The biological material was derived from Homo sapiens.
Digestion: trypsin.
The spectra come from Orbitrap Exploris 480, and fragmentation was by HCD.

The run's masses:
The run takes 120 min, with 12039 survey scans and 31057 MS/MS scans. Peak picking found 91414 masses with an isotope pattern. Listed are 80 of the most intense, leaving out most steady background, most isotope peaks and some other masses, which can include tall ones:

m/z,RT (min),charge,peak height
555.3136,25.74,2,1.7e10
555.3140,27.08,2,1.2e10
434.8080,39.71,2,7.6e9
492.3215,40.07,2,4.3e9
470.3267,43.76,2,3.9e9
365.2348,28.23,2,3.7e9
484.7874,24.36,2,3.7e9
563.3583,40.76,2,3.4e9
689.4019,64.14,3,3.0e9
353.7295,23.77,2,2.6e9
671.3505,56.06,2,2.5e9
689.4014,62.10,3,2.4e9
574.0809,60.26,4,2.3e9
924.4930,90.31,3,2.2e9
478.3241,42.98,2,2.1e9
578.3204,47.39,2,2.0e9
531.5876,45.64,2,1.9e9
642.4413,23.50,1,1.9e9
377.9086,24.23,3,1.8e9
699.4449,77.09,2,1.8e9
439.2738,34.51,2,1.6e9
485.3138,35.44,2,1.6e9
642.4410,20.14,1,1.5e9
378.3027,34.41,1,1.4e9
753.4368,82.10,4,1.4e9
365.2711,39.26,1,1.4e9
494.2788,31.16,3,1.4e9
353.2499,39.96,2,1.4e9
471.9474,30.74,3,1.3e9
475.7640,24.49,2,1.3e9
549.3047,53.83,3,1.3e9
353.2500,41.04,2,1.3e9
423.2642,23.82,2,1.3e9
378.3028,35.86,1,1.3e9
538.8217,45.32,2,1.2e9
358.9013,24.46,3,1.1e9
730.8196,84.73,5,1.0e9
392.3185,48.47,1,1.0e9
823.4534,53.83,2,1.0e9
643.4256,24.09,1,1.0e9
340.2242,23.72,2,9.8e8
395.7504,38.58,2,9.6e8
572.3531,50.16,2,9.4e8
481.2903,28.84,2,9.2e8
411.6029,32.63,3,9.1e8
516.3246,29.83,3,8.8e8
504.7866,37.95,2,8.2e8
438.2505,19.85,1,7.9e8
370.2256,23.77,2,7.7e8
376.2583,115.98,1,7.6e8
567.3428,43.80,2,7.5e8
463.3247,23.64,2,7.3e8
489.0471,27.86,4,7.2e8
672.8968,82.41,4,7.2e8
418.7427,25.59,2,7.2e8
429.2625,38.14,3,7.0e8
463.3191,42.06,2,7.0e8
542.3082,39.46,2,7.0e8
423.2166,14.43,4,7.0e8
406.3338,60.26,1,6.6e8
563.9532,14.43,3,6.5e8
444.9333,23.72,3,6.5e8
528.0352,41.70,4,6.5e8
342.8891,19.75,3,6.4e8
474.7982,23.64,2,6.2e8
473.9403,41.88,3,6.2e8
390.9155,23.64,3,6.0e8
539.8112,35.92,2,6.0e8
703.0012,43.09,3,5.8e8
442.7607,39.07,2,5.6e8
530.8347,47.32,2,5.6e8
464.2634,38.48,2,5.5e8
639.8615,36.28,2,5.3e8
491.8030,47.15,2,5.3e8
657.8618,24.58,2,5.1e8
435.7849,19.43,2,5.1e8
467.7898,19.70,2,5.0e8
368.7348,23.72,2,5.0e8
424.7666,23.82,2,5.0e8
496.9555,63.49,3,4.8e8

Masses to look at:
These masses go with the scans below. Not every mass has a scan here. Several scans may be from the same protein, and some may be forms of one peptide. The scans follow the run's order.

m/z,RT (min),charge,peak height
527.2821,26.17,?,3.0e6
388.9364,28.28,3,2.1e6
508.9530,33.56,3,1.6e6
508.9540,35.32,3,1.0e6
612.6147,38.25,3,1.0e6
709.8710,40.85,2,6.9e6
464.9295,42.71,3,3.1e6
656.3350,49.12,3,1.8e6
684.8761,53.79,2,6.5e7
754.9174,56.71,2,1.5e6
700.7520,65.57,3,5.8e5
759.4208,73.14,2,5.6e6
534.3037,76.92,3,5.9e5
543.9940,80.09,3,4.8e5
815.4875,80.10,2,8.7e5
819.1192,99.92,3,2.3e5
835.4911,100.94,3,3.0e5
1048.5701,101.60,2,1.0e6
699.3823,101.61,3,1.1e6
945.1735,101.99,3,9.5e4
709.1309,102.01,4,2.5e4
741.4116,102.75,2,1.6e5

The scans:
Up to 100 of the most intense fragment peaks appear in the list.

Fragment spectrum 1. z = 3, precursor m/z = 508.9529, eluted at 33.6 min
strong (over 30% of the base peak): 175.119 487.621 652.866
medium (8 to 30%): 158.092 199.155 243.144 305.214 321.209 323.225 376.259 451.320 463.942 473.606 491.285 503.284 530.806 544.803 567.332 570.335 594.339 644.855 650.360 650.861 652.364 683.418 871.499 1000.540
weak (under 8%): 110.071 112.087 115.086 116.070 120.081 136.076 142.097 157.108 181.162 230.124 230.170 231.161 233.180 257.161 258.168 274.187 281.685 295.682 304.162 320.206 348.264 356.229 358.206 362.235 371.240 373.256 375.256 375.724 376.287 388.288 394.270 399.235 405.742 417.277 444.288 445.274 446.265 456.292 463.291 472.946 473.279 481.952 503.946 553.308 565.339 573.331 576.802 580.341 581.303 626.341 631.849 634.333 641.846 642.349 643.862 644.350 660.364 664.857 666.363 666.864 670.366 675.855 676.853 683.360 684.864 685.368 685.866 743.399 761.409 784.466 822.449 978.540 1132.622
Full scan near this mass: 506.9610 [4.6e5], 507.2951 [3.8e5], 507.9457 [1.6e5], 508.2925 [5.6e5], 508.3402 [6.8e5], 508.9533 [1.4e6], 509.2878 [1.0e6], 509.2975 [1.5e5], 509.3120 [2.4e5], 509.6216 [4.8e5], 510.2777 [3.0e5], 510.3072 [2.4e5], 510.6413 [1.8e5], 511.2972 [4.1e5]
Interpretation: (+304.21)-RESTLNM(+15.99)VVR (confidence 99%)
Peaks accounted for:
mz,ion
112.087,R-NH3 immonium
157.108,y1-H2O
158.092,y1-NH3
175.119,y1
231.161,b1++
257.161,y2-NH3
274.187,y2
295.682,b2++
305.214,cleaved tag
356.229,y3-NH3
373.256,y3
446.265,b5++
456.292,y4-CH4SO
487.621,p-CH4SO+++
503.284,b6++
570.335,y5-CH4SO
573.331,b2-NH3
576.802,b7++
626.341,b8++
634.333,y5
660.364,b3-NH3
666.864,b9-H2O++
683.418,y6-CH4SO
761.409,b4-NH3
784.466,y7-CH4SO
871.499,y8-CH4SO
1000.540,y9-CH4SO

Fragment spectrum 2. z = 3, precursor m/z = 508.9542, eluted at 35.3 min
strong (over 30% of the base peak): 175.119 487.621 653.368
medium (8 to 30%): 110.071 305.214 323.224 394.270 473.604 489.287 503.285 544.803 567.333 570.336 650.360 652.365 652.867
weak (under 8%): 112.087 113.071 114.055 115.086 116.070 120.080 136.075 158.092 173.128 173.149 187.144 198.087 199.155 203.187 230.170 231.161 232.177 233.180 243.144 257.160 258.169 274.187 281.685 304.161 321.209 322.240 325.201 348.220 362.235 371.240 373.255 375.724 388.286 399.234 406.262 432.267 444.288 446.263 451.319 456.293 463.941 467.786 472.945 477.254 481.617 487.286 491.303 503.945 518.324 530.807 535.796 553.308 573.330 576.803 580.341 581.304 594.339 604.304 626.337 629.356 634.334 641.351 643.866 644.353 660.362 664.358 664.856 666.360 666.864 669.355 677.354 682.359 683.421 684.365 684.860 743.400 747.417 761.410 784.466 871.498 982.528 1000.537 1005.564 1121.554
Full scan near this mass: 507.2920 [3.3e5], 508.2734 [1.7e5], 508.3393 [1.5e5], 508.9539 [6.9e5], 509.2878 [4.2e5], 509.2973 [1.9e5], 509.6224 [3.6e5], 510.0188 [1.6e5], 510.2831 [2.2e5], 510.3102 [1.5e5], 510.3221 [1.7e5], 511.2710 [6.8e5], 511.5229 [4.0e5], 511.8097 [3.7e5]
The same precursor as scan 1, but 2 min later. Shared peaks include that scan's b5++, b6++, b7++, b8++, y1, y2, y3 and y5.
Interpretation: (+304.21)-RESTLNM(+15.99)VVR (confidence 99%)
Peaks accounted for:
mz,ion
112.087,R-NH3 immonium
158.092,y1-NH3
175.119,y1
231.161,b1++
257.160,y2-NH3
274.187,y2
305.214,cleaved tag
373.255,y3
446.263,b5++
456.293,y4-CH4SO
487.621,p-CH4SO+++
503.285,b6++
570.336,y5-CH4SO
573.330,b2-NH3
576.803,b7++
626.337,b8++
634.334,y5
660.362,b3-NH3
666.864,b9-H2O++
683.421,y6-CH4SO
747.417,y6
761.410,b4-NH3
784.466,y7-CH4SO
871.498,y8-CH4SO
1000.537,y9-CH4SO
1005.564,b6

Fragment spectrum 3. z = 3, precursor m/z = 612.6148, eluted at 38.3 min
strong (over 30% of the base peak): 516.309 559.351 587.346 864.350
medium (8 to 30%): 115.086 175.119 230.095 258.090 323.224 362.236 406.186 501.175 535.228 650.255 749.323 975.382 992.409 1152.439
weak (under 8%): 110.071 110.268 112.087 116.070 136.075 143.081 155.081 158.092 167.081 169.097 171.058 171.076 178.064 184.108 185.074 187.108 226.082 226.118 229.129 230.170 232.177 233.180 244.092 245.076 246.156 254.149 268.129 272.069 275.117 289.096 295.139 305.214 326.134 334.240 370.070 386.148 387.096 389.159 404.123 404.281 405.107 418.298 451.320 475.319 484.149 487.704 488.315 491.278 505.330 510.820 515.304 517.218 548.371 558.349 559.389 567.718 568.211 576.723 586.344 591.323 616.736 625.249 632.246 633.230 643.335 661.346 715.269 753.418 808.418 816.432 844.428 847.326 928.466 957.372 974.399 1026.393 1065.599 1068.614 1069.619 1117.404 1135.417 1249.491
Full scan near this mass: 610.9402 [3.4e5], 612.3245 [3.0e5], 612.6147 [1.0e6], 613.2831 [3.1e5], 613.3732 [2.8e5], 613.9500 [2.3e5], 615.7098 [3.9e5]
Interpretation: (+304.21)-GPGAPC(+57.02)QDVDEC(+57.02)AR (confidence 99%)
Peaks accounted for:
mz,ion
112.087,R-NH3 immonium
155.081,internal PG
158.092,y1-NH3
169.097,internal AP
175.119,y1
226.118,internal PGA
229.129,y2-NH3
230.095,internal PC(+57.02)-CO
244.092,internal QD
245.076,internal DE
246.156,y2
258.090,internal PC(+57.02)
289.096,internal C(+57.02)Q
305.214,cleaved tag
334.240,a1
362.236,b1
386.148,internal PC(+57.02)Q
387.096,internal DEC(+57.02)-H2O
389.159,y3-NH3
404.123,internal C(+57.02)QD
405.107,internal DEC(+57.02)
406.186,y3
487.704,y8-H2O++
488.315,a3
501.175,internal PC(+57.02)QD
516.309,b3
517.218,y4-H2O
535.228,y4
559.351,a4
567.718,y9-H2O++
568.211,y9-NH3++
576.723,y9++
587.346,b4
616.736,y10-NH3++
625.249,y10++
632.246,y5-H2O
633.230,y5-NH3
650.255,y5
715.269,internal PC(+57.02)QDVD
749.323,y6
816.432,a6
844.428,b6
847.326,y7-NH3
864.350,y7
974.399,y8-H2O
975.382,y8-NH3
992.409,y8
1135.417,y9-NH3
1152.439,y9
1249.491,y10

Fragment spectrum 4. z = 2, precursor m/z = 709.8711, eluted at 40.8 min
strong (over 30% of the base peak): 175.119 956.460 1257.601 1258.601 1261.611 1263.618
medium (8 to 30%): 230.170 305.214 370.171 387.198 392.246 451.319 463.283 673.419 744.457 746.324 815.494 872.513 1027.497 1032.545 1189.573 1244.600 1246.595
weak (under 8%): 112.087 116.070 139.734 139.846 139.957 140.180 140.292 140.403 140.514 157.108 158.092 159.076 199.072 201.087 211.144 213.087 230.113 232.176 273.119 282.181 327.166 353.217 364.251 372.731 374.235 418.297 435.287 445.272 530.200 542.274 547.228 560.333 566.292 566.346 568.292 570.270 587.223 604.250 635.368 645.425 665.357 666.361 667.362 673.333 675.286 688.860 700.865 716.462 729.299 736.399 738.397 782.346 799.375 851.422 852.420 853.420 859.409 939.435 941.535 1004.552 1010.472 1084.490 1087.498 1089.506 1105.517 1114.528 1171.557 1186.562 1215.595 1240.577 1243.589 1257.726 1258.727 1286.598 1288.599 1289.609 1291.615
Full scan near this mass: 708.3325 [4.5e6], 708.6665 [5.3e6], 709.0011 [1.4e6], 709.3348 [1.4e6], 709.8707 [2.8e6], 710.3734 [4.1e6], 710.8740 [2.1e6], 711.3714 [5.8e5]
Interpretation: (+304.21)-SAPLAAGC(+57.02)PDR (confidence 99%)
Peaks accounted for:
mz,ion
112.087,R-NH3 immonium
157.108,y1-H2O
158.092,y1-NH3
175.119,y1
273.119,y2-NH3
282.181,internal APL
305.214,cleaved tag
353.217,internal APLA
364.251,a1
370.171,y3-NH3
387.198,y3
392.246,b1
435.287,a2
445.272,b2-H2O
463.283,b2
530.200,y4-NH3
547.228,y4
560.333,b3
570.270,internal PLAAGC(+57.02)
587.223,y5-NH3
604.250,y5
645.425,a4
673.419,b4
675.286,y6
700.865,p-H2O++
716.462,a5
729.299,y7-NH3
744.457,b5
746.324,y7
815.494,b6
859.409,y8
872.513,b7
939.435,y9-NH3
956.460,y9
1004.552,a8
1010.472,y10-NH3
1027.497,y10
1032.545,b8

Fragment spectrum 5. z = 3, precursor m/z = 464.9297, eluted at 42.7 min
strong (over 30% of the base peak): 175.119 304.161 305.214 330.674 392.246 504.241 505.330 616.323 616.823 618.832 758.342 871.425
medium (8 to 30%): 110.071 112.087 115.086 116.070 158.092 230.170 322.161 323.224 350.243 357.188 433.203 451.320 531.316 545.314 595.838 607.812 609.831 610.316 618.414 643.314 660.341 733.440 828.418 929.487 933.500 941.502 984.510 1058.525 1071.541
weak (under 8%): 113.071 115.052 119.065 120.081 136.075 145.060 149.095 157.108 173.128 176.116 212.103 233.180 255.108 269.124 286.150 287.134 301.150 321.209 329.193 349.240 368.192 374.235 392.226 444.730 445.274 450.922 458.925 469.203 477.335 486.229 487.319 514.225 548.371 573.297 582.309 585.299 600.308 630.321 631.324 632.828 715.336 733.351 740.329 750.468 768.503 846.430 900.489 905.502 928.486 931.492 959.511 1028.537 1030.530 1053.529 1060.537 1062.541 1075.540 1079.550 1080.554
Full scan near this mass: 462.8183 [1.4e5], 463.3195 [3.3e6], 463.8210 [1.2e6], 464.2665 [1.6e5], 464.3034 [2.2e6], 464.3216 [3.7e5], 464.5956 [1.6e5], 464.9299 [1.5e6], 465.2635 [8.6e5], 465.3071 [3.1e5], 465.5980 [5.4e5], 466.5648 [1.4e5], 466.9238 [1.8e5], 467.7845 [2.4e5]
Interpretation: (+304.21)-SLLDRAEER (confidence 99%)
Peaks accounted for:
mz,ion
112.087,R-NH3 immonium
157.108,y1-H2O
158.092,y1-NH3
175.119,y1
286.150,y2-H2O
287.134,y2-NH3
304.161,y2
305.214,cleaved tag
322.161,y5-NH3++
330.674,y5++
357.188,internal RAE
392.246,b1
433.203,y3
444.730,y7++
445.274,b5++
458.925,p-H2O+++
477.335,a2
486.229,y4-H2O
487.319,b2-H2O
504.241,y4
505.330,b2
545.314,b7++
609.831,b8++
618.414,b3
643.314,y5-NH3
660.341,y5
733.440,b4
758.342,y6-NH3
871.425,y7-NH3
984.510,y8-NH3

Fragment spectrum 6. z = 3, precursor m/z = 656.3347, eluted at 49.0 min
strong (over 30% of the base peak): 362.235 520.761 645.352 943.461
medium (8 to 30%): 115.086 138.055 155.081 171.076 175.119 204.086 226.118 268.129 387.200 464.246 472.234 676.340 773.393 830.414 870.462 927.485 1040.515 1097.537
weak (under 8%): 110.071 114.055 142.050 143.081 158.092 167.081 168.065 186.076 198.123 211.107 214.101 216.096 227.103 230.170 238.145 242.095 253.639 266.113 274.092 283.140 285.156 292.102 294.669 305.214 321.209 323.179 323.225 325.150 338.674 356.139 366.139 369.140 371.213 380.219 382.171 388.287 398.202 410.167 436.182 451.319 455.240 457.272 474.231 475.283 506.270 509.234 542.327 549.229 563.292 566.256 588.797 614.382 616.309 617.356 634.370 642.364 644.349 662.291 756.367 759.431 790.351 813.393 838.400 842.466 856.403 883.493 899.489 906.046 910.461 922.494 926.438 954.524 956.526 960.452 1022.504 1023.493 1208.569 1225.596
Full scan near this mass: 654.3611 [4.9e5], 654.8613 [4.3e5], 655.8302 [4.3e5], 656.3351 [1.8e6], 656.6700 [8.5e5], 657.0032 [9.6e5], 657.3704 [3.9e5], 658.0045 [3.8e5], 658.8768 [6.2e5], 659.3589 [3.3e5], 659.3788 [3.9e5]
Interpretation: (+304.21)-GP(+15.99)P(+15.99)GPQGPP(+15.99)GPP(+15.99)GPSFR (confidence 75%) or something unlisted (confidence 25%)
Peaks accounted for:
mz,ion
143.081,internal P(+15.99)G-CO
155.081,internal GP
158.092,y1-NH3
171.076,internal P(+15.99)G
175.119,y1
198.123,internal PQ-CO
211.107,internal PP(+15.99)
226.118,internal PQ
227.103,internal P(+15.99)P(+15.99)
253.639,y4++
268.129,internal P(+15.99)GP
283.140,internal GPQ
305.214,cleaved tag
325.150,internal GPP(+15.99)G
338.674,y6++
362.235,b1
387.200,y7++
457.272,b2-H2O
472.234,y9++
475.283,b2
506.270,y4
509.234,internal P(+15.99)P(+15.99)GPQ
520.761,y10++
563.292,y5
566.256,internal P(+15.99)P(+15.99)GPQG
617.356,a4
645.352,b4
676.340,y6
756.367,y7-NH3
773.393,y7
813.393,y8-NH3
830.414,y8
842.466,a6
870.462,b6
899.489,a7
910.461,b7-NH3
926.438,y9-NH3
927.485,b7
943.461,y9
1022.504,y10-H2O
1023.493,y10-NH3
1040.515,y10
1097.537,y11
1208.569,y12-NH3
1225.596,y12

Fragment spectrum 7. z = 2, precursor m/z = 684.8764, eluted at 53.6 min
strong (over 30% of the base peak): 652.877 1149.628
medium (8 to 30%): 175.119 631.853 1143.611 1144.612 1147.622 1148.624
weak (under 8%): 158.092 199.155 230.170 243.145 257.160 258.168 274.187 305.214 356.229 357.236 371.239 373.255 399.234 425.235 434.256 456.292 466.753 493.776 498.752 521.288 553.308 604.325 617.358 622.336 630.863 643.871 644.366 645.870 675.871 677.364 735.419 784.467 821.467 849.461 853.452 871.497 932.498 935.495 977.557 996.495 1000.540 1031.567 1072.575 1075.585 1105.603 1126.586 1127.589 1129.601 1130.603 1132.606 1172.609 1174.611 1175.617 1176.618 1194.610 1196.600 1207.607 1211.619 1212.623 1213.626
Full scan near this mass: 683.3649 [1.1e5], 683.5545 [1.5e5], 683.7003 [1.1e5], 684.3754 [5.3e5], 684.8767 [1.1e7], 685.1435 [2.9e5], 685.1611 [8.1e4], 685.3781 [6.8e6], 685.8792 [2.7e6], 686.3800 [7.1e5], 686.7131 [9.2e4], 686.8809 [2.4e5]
Against scan 1, this peptide measures about 156.10 Da lighter. The peaks in common include scan 1's y1, y2 and y3.
Interpretation: (+304.21)-ESTLNM(+15.99)VVR (confidence 90%)
Peaks accounted for:
mz,ion
158.092,y1-NH3
175.119,y1
257.160,y2-NH3
274.187,y2
305.214,cleaved tag
356.229,y3-NH3
373.255,y3
434.256,b1
456.292,y4-CH4SO
521.288,b2
604.325,b3-H2O
622.336,b3
652.877,p-CH4SO++
675.871,p-H2O++
735.419,b4
784.467,y7-CH4SO
821.467,a5
849.461,b5
871.497,y8-CH4SO
932.498,b6-CH4SO
935.495,y8
996.495,b6
1031.567,b7-CH4SO
1176.618,b8-H2O

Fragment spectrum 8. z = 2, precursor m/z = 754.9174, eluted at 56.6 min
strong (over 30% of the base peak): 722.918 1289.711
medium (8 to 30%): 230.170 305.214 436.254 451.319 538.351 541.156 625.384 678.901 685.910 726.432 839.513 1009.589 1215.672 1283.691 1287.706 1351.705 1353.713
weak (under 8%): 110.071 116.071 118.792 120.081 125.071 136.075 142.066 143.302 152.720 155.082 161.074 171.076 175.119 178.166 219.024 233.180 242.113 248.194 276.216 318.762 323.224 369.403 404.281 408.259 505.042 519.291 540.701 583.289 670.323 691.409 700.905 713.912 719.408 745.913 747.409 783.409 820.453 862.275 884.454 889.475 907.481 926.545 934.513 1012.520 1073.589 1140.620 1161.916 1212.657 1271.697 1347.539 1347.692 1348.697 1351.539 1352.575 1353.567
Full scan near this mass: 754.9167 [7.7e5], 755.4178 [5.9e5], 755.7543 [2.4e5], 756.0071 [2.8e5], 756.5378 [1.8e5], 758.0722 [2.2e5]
Interpretation: (+304.21)-MM(+15.99)SLTSSK(+304.21) (confidence 99%)
Peaks accounted for:
mz,ion
305.214,cleaved tag
408.259,a1
436.254,b1
451.319,y1
519.291,b2-CH4SO
538.351,y2
583.289,b2
625.384,y3
670.323,b3
719.408,b4-CH4SO
722.918,p-CH4SO++
726.432,y4
745.913,p-H2O++
783.409,b4
820.453,b5-CH4SO
839.513,y5
884.454,b5
907.481,b6-CH4SO
926.545,y6
1009.589,y7-CH4SO
1073.589,y7

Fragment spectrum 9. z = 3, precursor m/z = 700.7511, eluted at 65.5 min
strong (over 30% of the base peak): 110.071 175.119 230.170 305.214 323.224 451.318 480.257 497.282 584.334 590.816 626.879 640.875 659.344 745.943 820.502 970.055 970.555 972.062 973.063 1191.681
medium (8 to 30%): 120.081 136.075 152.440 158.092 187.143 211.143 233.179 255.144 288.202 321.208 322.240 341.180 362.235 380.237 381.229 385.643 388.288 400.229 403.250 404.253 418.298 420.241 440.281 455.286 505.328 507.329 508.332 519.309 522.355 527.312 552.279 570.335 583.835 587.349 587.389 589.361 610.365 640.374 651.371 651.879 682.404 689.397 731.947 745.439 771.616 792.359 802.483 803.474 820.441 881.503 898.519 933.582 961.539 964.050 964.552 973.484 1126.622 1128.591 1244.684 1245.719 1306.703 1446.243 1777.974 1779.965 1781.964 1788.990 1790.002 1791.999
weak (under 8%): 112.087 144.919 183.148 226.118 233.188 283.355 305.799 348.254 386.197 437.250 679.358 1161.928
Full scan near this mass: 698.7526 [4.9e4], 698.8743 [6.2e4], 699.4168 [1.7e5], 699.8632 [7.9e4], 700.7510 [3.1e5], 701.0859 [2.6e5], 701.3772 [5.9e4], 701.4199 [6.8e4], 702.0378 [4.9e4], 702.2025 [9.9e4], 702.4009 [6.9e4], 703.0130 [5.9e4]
Interpretation: (+304.21)-GK(+304.21)DGSNLPILPPQR (confidence 99%)
Peaks accounted for:
mz,ion
112.087,R-NH3 immonium
158.092,y1-NH3
175.119,y1
305.214,cleaved tag
362.235,b1
400.229,y3
455.286,b3++
480.257,y4-NH3
497.282,y4
527.312,b5++
584.334,b6++
610.365,y5
640.875,b7++
689.397,b8++
745.943,b9++
802.483,b10++
803.474,y7-NH3
820.502,y7
933.582,y8
1191.681,y11
1306.703,y12

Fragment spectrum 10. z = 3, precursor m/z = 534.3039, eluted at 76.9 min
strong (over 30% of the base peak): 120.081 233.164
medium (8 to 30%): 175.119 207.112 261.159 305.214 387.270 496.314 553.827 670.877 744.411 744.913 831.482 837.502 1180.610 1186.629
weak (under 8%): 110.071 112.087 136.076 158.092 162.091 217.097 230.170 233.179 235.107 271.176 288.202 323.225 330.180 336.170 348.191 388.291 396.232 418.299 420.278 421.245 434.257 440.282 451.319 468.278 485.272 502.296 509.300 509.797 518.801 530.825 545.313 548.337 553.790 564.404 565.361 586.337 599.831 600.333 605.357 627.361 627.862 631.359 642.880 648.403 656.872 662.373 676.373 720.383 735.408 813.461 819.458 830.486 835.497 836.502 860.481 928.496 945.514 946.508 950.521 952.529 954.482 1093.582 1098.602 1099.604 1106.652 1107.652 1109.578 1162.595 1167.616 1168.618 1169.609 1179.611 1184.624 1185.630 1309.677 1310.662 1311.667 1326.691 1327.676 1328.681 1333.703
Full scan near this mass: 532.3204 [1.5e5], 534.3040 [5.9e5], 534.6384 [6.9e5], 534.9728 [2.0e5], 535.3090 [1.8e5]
Interpretation: IFSFDGK(+304.21)DVLR (confidence 99%)
Peaks accounted for:
mz,ion
112.087,R-NH3 immonium
120.081,F immonium
158.092,y1-NH3
175.119,y1
207.112,internal FS-CO
217.097,internal FS-H2O
233.164,a2
235.107,internal FS
261.159,b2
271.176,y2-NH3
288.202,y2
305.214,cleaved tag
330.180,b3-H2O
348.191,b3
387.270,y3
485.272,y4-NH3
496.314,y6++
502.296,y4
545.313,y7-NH3++
548.337,internal K(+304.21)D
553.827,y7++
605.357,internal DGK(+304.21)
627.361,y8++
627.862,y8++ isotope
670.877,y9++
720.383,internal DGK(+304.21)D
735.408,y10-H2O++
744.411,y10++
744.913,y10++ isotope
1099.604,b7
1106.652,y7
1107.652,y7 isotope

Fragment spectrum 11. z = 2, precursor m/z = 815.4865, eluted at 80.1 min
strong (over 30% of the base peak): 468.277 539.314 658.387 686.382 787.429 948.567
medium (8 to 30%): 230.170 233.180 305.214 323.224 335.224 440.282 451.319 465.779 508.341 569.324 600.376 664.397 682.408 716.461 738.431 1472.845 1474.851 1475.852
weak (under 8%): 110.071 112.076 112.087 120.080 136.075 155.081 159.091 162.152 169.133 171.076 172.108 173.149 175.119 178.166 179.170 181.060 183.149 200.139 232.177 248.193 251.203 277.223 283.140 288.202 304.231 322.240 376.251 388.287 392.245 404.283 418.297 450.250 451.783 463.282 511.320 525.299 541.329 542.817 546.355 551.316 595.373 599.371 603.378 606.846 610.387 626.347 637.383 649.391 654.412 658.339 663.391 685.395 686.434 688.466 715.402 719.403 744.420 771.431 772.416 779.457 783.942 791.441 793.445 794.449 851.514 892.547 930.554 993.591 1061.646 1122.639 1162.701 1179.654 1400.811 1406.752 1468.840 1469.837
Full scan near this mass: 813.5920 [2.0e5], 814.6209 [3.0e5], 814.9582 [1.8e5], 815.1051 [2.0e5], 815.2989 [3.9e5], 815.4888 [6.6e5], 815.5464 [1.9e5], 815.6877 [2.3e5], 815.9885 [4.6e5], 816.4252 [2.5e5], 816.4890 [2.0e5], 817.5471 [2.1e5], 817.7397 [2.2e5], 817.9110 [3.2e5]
Interpretation: (+304.21)-YTLPLTEGK(+304.21) (confidence 99%)
Peaks accounted for:
mz,ion
136.075,Y immonium
305.214,cleaved tag
440.282,a1
451.319,y1
465.779,y6-H2O++
468.277,b1
508.341,y2
541.329,a2
551.316,b2-H2O
569.324,b2
637.383,y3
654.412,a3
664.397,b3-H2O
682.408,b3
738.431,y4
779.457,b4
851.514,y5
892.547,b5
930.554,y6-H2O
948.567,y6
993.591,b6
1061.646,y7
1122.639,b7
1162.701,y8
1179.654,b8

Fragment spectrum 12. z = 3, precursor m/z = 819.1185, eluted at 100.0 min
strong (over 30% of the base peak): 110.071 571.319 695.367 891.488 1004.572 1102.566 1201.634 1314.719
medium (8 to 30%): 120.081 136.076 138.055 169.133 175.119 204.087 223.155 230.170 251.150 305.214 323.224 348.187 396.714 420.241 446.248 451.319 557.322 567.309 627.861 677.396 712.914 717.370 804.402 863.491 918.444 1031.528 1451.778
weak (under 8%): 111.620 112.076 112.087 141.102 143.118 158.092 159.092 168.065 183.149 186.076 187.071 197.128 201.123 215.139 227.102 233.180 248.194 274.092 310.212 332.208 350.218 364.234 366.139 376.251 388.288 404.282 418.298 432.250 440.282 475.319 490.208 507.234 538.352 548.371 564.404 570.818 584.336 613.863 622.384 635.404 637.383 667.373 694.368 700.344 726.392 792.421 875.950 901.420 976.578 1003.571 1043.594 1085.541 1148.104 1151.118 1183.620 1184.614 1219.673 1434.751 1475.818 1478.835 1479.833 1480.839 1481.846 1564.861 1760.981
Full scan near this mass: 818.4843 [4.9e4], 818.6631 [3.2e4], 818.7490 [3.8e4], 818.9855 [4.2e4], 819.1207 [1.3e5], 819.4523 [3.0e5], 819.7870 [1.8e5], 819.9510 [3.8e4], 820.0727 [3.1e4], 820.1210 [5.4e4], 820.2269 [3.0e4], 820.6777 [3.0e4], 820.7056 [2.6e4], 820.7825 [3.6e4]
Interpretation: (+304.21)-DFQPVLHLVALNSPLSGGMR (confidence 99%)
Peaks accounted for:
mz,ion
110.071,H immonium
112.087,R-NH3 immonium
120.081,F immonium
158.092,y1-NH3
169.133,internal PV-CO
175.119,y1
197.128,internal PV
201.123,internal LS
223.155,internal LH-CO
251.150,internal LH
305.214,cleaved tag
310.212,internal PVL
350.218,internal VLH
364.234,internal LHL
420.241,b1
490.208,y5-NH3
507.234,y5
567.309,b2
571.319,b7++
627.861,b8++
667.373,a3
677.396,b9++
695.367,b3
700.344,y7-NH3
712.914,b10++
717.370,y7
726.392,y14++
792.421,b4
804.402,y8
863.491,a5
891.488,b5
901.420,y9-NH3
918.444,y9
976.578,a6
1004.572,b6
1031.528,y10
1085.541,y11-NH3
1102.566,y11
1183.620,y12-H2O
1184.614,y12-NH3
1201.634,y12
1314.719,y13
1434.751,y14-NH3
1451.778,y14
1564.861,y15
1760.981,y17

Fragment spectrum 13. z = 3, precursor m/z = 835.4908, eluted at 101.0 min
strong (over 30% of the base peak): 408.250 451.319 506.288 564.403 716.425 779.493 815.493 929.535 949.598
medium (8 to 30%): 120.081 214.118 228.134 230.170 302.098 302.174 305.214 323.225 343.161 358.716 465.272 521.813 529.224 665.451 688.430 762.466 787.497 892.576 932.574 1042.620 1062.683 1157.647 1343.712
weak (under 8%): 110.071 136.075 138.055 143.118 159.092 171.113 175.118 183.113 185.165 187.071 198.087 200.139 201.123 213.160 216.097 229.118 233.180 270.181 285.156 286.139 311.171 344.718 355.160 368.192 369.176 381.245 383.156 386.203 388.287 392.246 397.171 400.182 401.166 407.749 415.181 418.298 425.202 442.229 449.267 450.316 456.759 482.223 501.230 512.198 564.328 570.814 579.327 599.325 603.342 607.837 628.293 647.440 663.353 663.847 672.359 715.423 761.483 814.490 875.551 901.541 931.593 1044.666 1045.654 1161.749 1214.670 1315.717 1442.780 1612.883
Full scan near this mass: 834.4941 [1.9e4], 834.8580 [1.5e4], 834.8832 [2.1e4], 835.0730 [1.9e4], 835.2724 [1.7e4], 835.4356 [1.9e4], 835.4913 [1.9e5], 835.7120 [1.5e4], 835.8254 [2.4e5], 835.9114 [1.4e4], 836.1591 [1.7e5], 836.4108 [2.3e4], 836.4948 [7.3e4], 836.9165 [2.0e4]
Interpretation: (+304.21)-SGGPLVNLDGEVIGINTLK(+304.21) (confidence 99%)
Peaks accounted for:
mz,ion
143.118,internal IG-CO
171.113,internal IG
185.165,internal LV-CO
187.071,internal GE
198.087,internal NT-H2O
200.139,internal NL-CO
201.123,internal LD-CO
213.160,internal LV
214.118,internal VN
216.097,internal NT
228.134,internal NL
229.118,internal LD
270.181,internal VIG
285.156,internal GIN
286.139,internal LDG
302.098,internal DGE
305.214,cleaved tag
343.161,internal NLD
381.245,y4-H2O++
386.203,internal GINT
392.246,b1
400.182,internal NLDG
401.166,internal DGEV
415.181,internal LDGE
442.229,internal VNLD
449.267,b2
451.319,y1
506.288,b3
564.403,y2
603.342,b4
647.440,y3-H2O
665.451,y3
688.430,a5
716.425,b5
761.483,y4-H2O
762.466,y4-NH3
779.493,y4
787.497,a6
815.493,b6
875.551,y5-NH3
892.576,y5
901.541,a7
929.535,b7
931.593,y6-H2O
932.574,y6-NH3
949.598,y6
1042.620,b8
1044.666,y7-H2O
1045.654,y7-NH3
1062.683,y7
1157.647,b9
1161.749,y8
1214.670,b10
1315.717,a11
1343.712,b11
1442.780,b12
1612.883,b14

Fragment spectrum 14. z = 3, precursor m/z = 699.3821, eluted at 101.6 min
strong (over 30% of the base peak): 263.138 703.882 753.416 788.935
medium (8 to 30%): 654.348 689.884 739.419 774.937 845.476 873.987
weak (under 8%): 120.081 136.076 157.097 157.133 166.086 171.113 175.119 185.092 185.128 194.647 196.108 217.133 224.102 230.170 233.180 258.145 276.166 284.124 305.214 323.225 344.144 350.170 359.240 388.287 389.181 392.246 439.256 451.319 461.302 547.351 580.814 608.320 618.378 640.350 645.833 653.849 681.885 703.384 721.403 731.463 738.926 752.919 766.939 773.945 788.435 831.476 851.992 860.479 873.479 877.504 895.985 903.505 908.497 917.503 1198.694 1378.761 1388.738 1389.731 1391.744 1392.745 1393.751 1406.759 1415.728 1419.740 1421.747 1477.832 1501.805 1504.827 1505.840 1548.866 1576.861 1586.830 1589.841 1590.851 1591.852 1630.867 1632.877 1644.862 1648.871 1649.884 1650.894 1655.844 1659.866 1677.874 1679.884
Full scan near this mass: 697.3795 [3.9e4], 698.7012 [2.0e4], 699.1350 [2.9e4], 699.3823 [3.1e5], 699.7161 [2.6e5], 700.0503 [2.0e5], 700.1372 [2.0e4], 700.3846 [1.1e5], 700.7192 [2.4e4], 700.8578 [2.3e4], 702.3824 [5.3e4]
Interpretation: (+304.21)-SSELRPGEFVVAIGSPF (confidence 99%)
Peaks accounted for:
mz,ion
120.081,F immonium
157.097,internal SP-CO
157.133,internal AI-CO
166.086,y1
171.113,internal VA
185.092,internal SP
185.128,internal AI
258.145,internal IGS
263.138,y2
284.124,internal PGE
305.214,cleaved tag
350.170,y3
389.181,y4-H2O
392.246,b1
439.256,b5++
580.814,b8++
608.320,b3
645.833,b9-NH3++
654.348,b9++
703.882,b10++
721.403,b4
753.416,b11++
788.935,b12++
845.476,b13++
860.479,b5-NH3
873.987,b14++
877.504,b5
908.497,b15-H2O++
917.503,b15++
1378.761,a10
1388.738,b10-H2O
1389.731,b10-NH3
1406.759,b10
1548.866,a12
1576.861,b12

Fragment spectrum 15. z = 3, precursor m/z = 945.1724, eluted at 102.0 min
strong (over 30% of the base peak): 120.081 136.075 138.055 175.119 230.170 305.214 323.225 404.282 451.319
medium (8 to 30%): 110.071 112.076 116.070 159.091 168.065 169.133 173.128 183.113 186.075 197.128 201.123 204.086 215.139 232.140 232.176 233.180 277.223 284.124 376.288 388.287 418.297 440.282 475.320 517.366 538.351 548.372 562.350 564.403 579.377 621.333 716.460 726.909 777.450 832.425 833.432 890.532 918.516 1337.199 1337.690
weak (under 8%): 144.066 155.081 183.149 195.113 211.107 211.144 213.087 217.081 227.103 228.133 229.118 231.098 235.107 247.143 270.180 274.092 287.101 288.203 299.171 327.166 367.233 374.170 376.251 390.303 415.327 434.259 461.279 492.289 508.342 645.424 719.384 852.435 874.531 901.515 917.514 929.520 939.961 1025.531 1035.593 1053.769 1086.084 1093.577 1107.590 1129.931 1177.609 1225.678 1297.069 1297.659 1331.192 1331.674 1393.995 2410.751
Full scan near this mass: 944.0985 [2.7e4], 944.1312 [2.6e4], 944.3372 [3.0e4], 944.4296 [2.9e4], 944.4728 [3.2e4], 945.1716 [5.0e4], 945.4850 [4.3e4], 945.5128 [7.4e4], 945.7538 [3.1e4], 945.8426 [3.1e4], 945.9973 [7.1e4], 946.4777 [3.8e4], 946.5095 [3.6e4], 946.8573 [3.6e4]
Interpretation: (+304.21)-VIMELFDNDQVGK(+304.21)DEFLGR (confidence 99%)
Peaks accounted for:
mz,ion
120.081,F immonium
175.119,y1
232.140,y2
305.214,cleaved tag
376.288,a1
404.282,b1
492.289,y4
517.366,b2
621.333,y5
726.909,y10++
777.450,b4
890.532,b5
1225.678,y8

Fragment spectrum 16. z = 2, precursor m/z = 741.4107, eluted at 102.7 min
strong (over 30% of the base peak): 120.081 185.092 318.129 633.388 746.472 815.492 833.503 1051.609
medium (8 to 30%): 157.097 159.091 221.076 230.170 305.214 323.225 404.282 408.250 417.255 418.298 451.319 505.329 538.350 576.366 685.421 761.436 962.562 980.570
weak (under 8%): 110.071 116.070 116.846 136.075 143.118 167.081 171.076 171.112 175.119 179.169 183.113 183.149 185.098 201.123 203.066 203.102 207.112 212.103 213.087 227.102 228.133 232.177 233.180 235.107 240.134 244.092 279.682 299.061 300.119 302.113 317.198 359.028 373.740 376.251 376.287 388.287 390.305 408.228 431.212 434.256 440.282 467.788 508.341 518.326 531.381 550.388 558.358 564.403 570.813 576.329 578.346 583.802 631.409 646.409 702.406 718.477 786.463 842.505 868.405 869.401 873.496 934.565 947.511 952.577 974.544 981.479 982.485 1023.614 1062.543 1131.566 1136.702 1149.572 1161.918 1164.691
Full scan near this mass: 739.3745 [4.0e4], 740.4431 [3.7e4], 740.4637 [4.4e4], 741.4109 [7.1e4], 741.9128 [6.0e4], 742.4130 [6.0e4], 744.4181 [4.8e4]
Interpretation: (+304.21)-VTAGISFAIPSD (confidence 99%)
Peaks accounted for:
mz,ion
120.081,F immonium
143.118,internal GI-CO
157.097,internal PS-CO
167.081,internal PS-H2O
171.112,internal GI
183.113,internal IS-H2O
185.092,internal PS
201.123,internal IS
203.066,y2-H2O
207.112,internal SF-CO
221.076,y2
235.107,internal SF
300.119,y3-H2O
305.214,cleaved tag
318.129,y3
376.287,a1
404.282,b1
431.212,y4
505.329,b2
558.358,b3-H2O
576.366,b3
633.388,b4
718.477,a5
746.472,b5
815.492,b6-H2O
833.503,b6
952.577,a7
962.562,b7-H2O
980.570,b7
1023.614,a8
1051.609,b8
1136.702,a9
1164.691,b9

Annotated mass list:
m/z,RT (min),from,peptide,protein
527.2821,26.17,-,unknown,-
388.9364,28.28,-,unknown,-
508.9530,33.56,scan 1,(+304.21)-RESTLNM(+15.99)VVR,HTRA1
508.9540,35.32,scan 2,(+304.21)-RESTLNM(+15.99)VVR,HTRA1
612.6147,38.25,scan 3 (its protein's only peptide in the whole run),(+304.21)-GPGAPC(+57.02)QDVDEC(+57.02)AR,LTBP4 (rests on one peptide)
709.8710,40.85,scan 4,(+304.21)-SAPLAAGC(+57.02)PDR,HTRA1
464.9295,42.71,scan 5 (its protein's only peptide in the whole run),(+304.21)-SLLDRAEER,SPTA1 (rests on one peptide)
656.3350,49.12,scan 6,(+304.21)-GP(+15.99)P(+15.99)GPQGPP(+15.99)GPP(+15.99)GPSFR (uncertain),"COL18A1, if the peptide is right"
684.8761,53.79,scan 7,(+304.21)-ESTLNM(+15.99)VVR,HTRA1
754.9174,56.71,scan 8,(+304.21)-MM(+15.99)SLTSSK(+304.21),HTRA1
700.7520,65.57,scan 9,(+304.21)-GK(+304.21)DGSNLPILPPQR,MYOF
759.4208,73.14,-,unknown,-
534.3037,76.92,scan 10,IFSFDGK(+304.21)DVLR,COL18A1
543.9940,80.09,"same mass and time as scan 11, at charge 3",(+304.21)-YTLPLTEGK(+304.21),MYOF
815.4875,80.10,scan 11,(+304.21)-YTLPLTEGK(+304.21),MYOF
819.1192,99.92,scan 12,(+304.21)-DFQPVLHLVALNSPLSGGMR,COL18A1
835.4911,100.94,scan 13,(+304.21)-SGGPLVNLDGEVIGINTLK(+304.21),HTRA1 (or a close relative)
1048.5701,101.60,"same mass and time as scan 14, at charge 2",(+304.21)-SSELRPGEFVVAIGSPF,HTRA1
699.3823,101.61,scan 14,(+304.21)-SSELRPGEFVVAIGSPF,HTRA1
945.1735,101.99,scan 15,(+304.21)-VIMELFDNDQVGK(+304.21)DEFLGR,MYOF
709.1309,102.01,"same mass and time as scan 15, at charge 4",(+304.21)-VIMELFDNDQVGK(+304.21)DEFLGR,MYOF
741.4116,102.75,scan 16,(+304.21)-VTAGISFAIPSD,HTRA1 (or a close relative)

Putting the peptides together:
- Scans 1, 2, 4, 7, 8, 13, 14 and 16: 7 peptides of Serine protease HTRA1 (HTRA1, Q92743). These scans cover residues 30-40, 270-286, 328-358, 387-394 and 454-463 of its 480 residues. 2 of the peptides could also come from a close relative.
- Scans 9, 11 and 15: 3 peptides of Myoferlin (MYOF, Q9NZM1). These scans cover residues 704-712, 1211-1229 and 1273-1286 of its 2061 residues.
- Scans 10 and 12: 2 peptides of Collagen alpha-1(XVIII) chain (COL18A1, P39060). These scans cover residues 1576-1595 and 1671-1681 of its 1754 residues. Scan 6 may belong here too.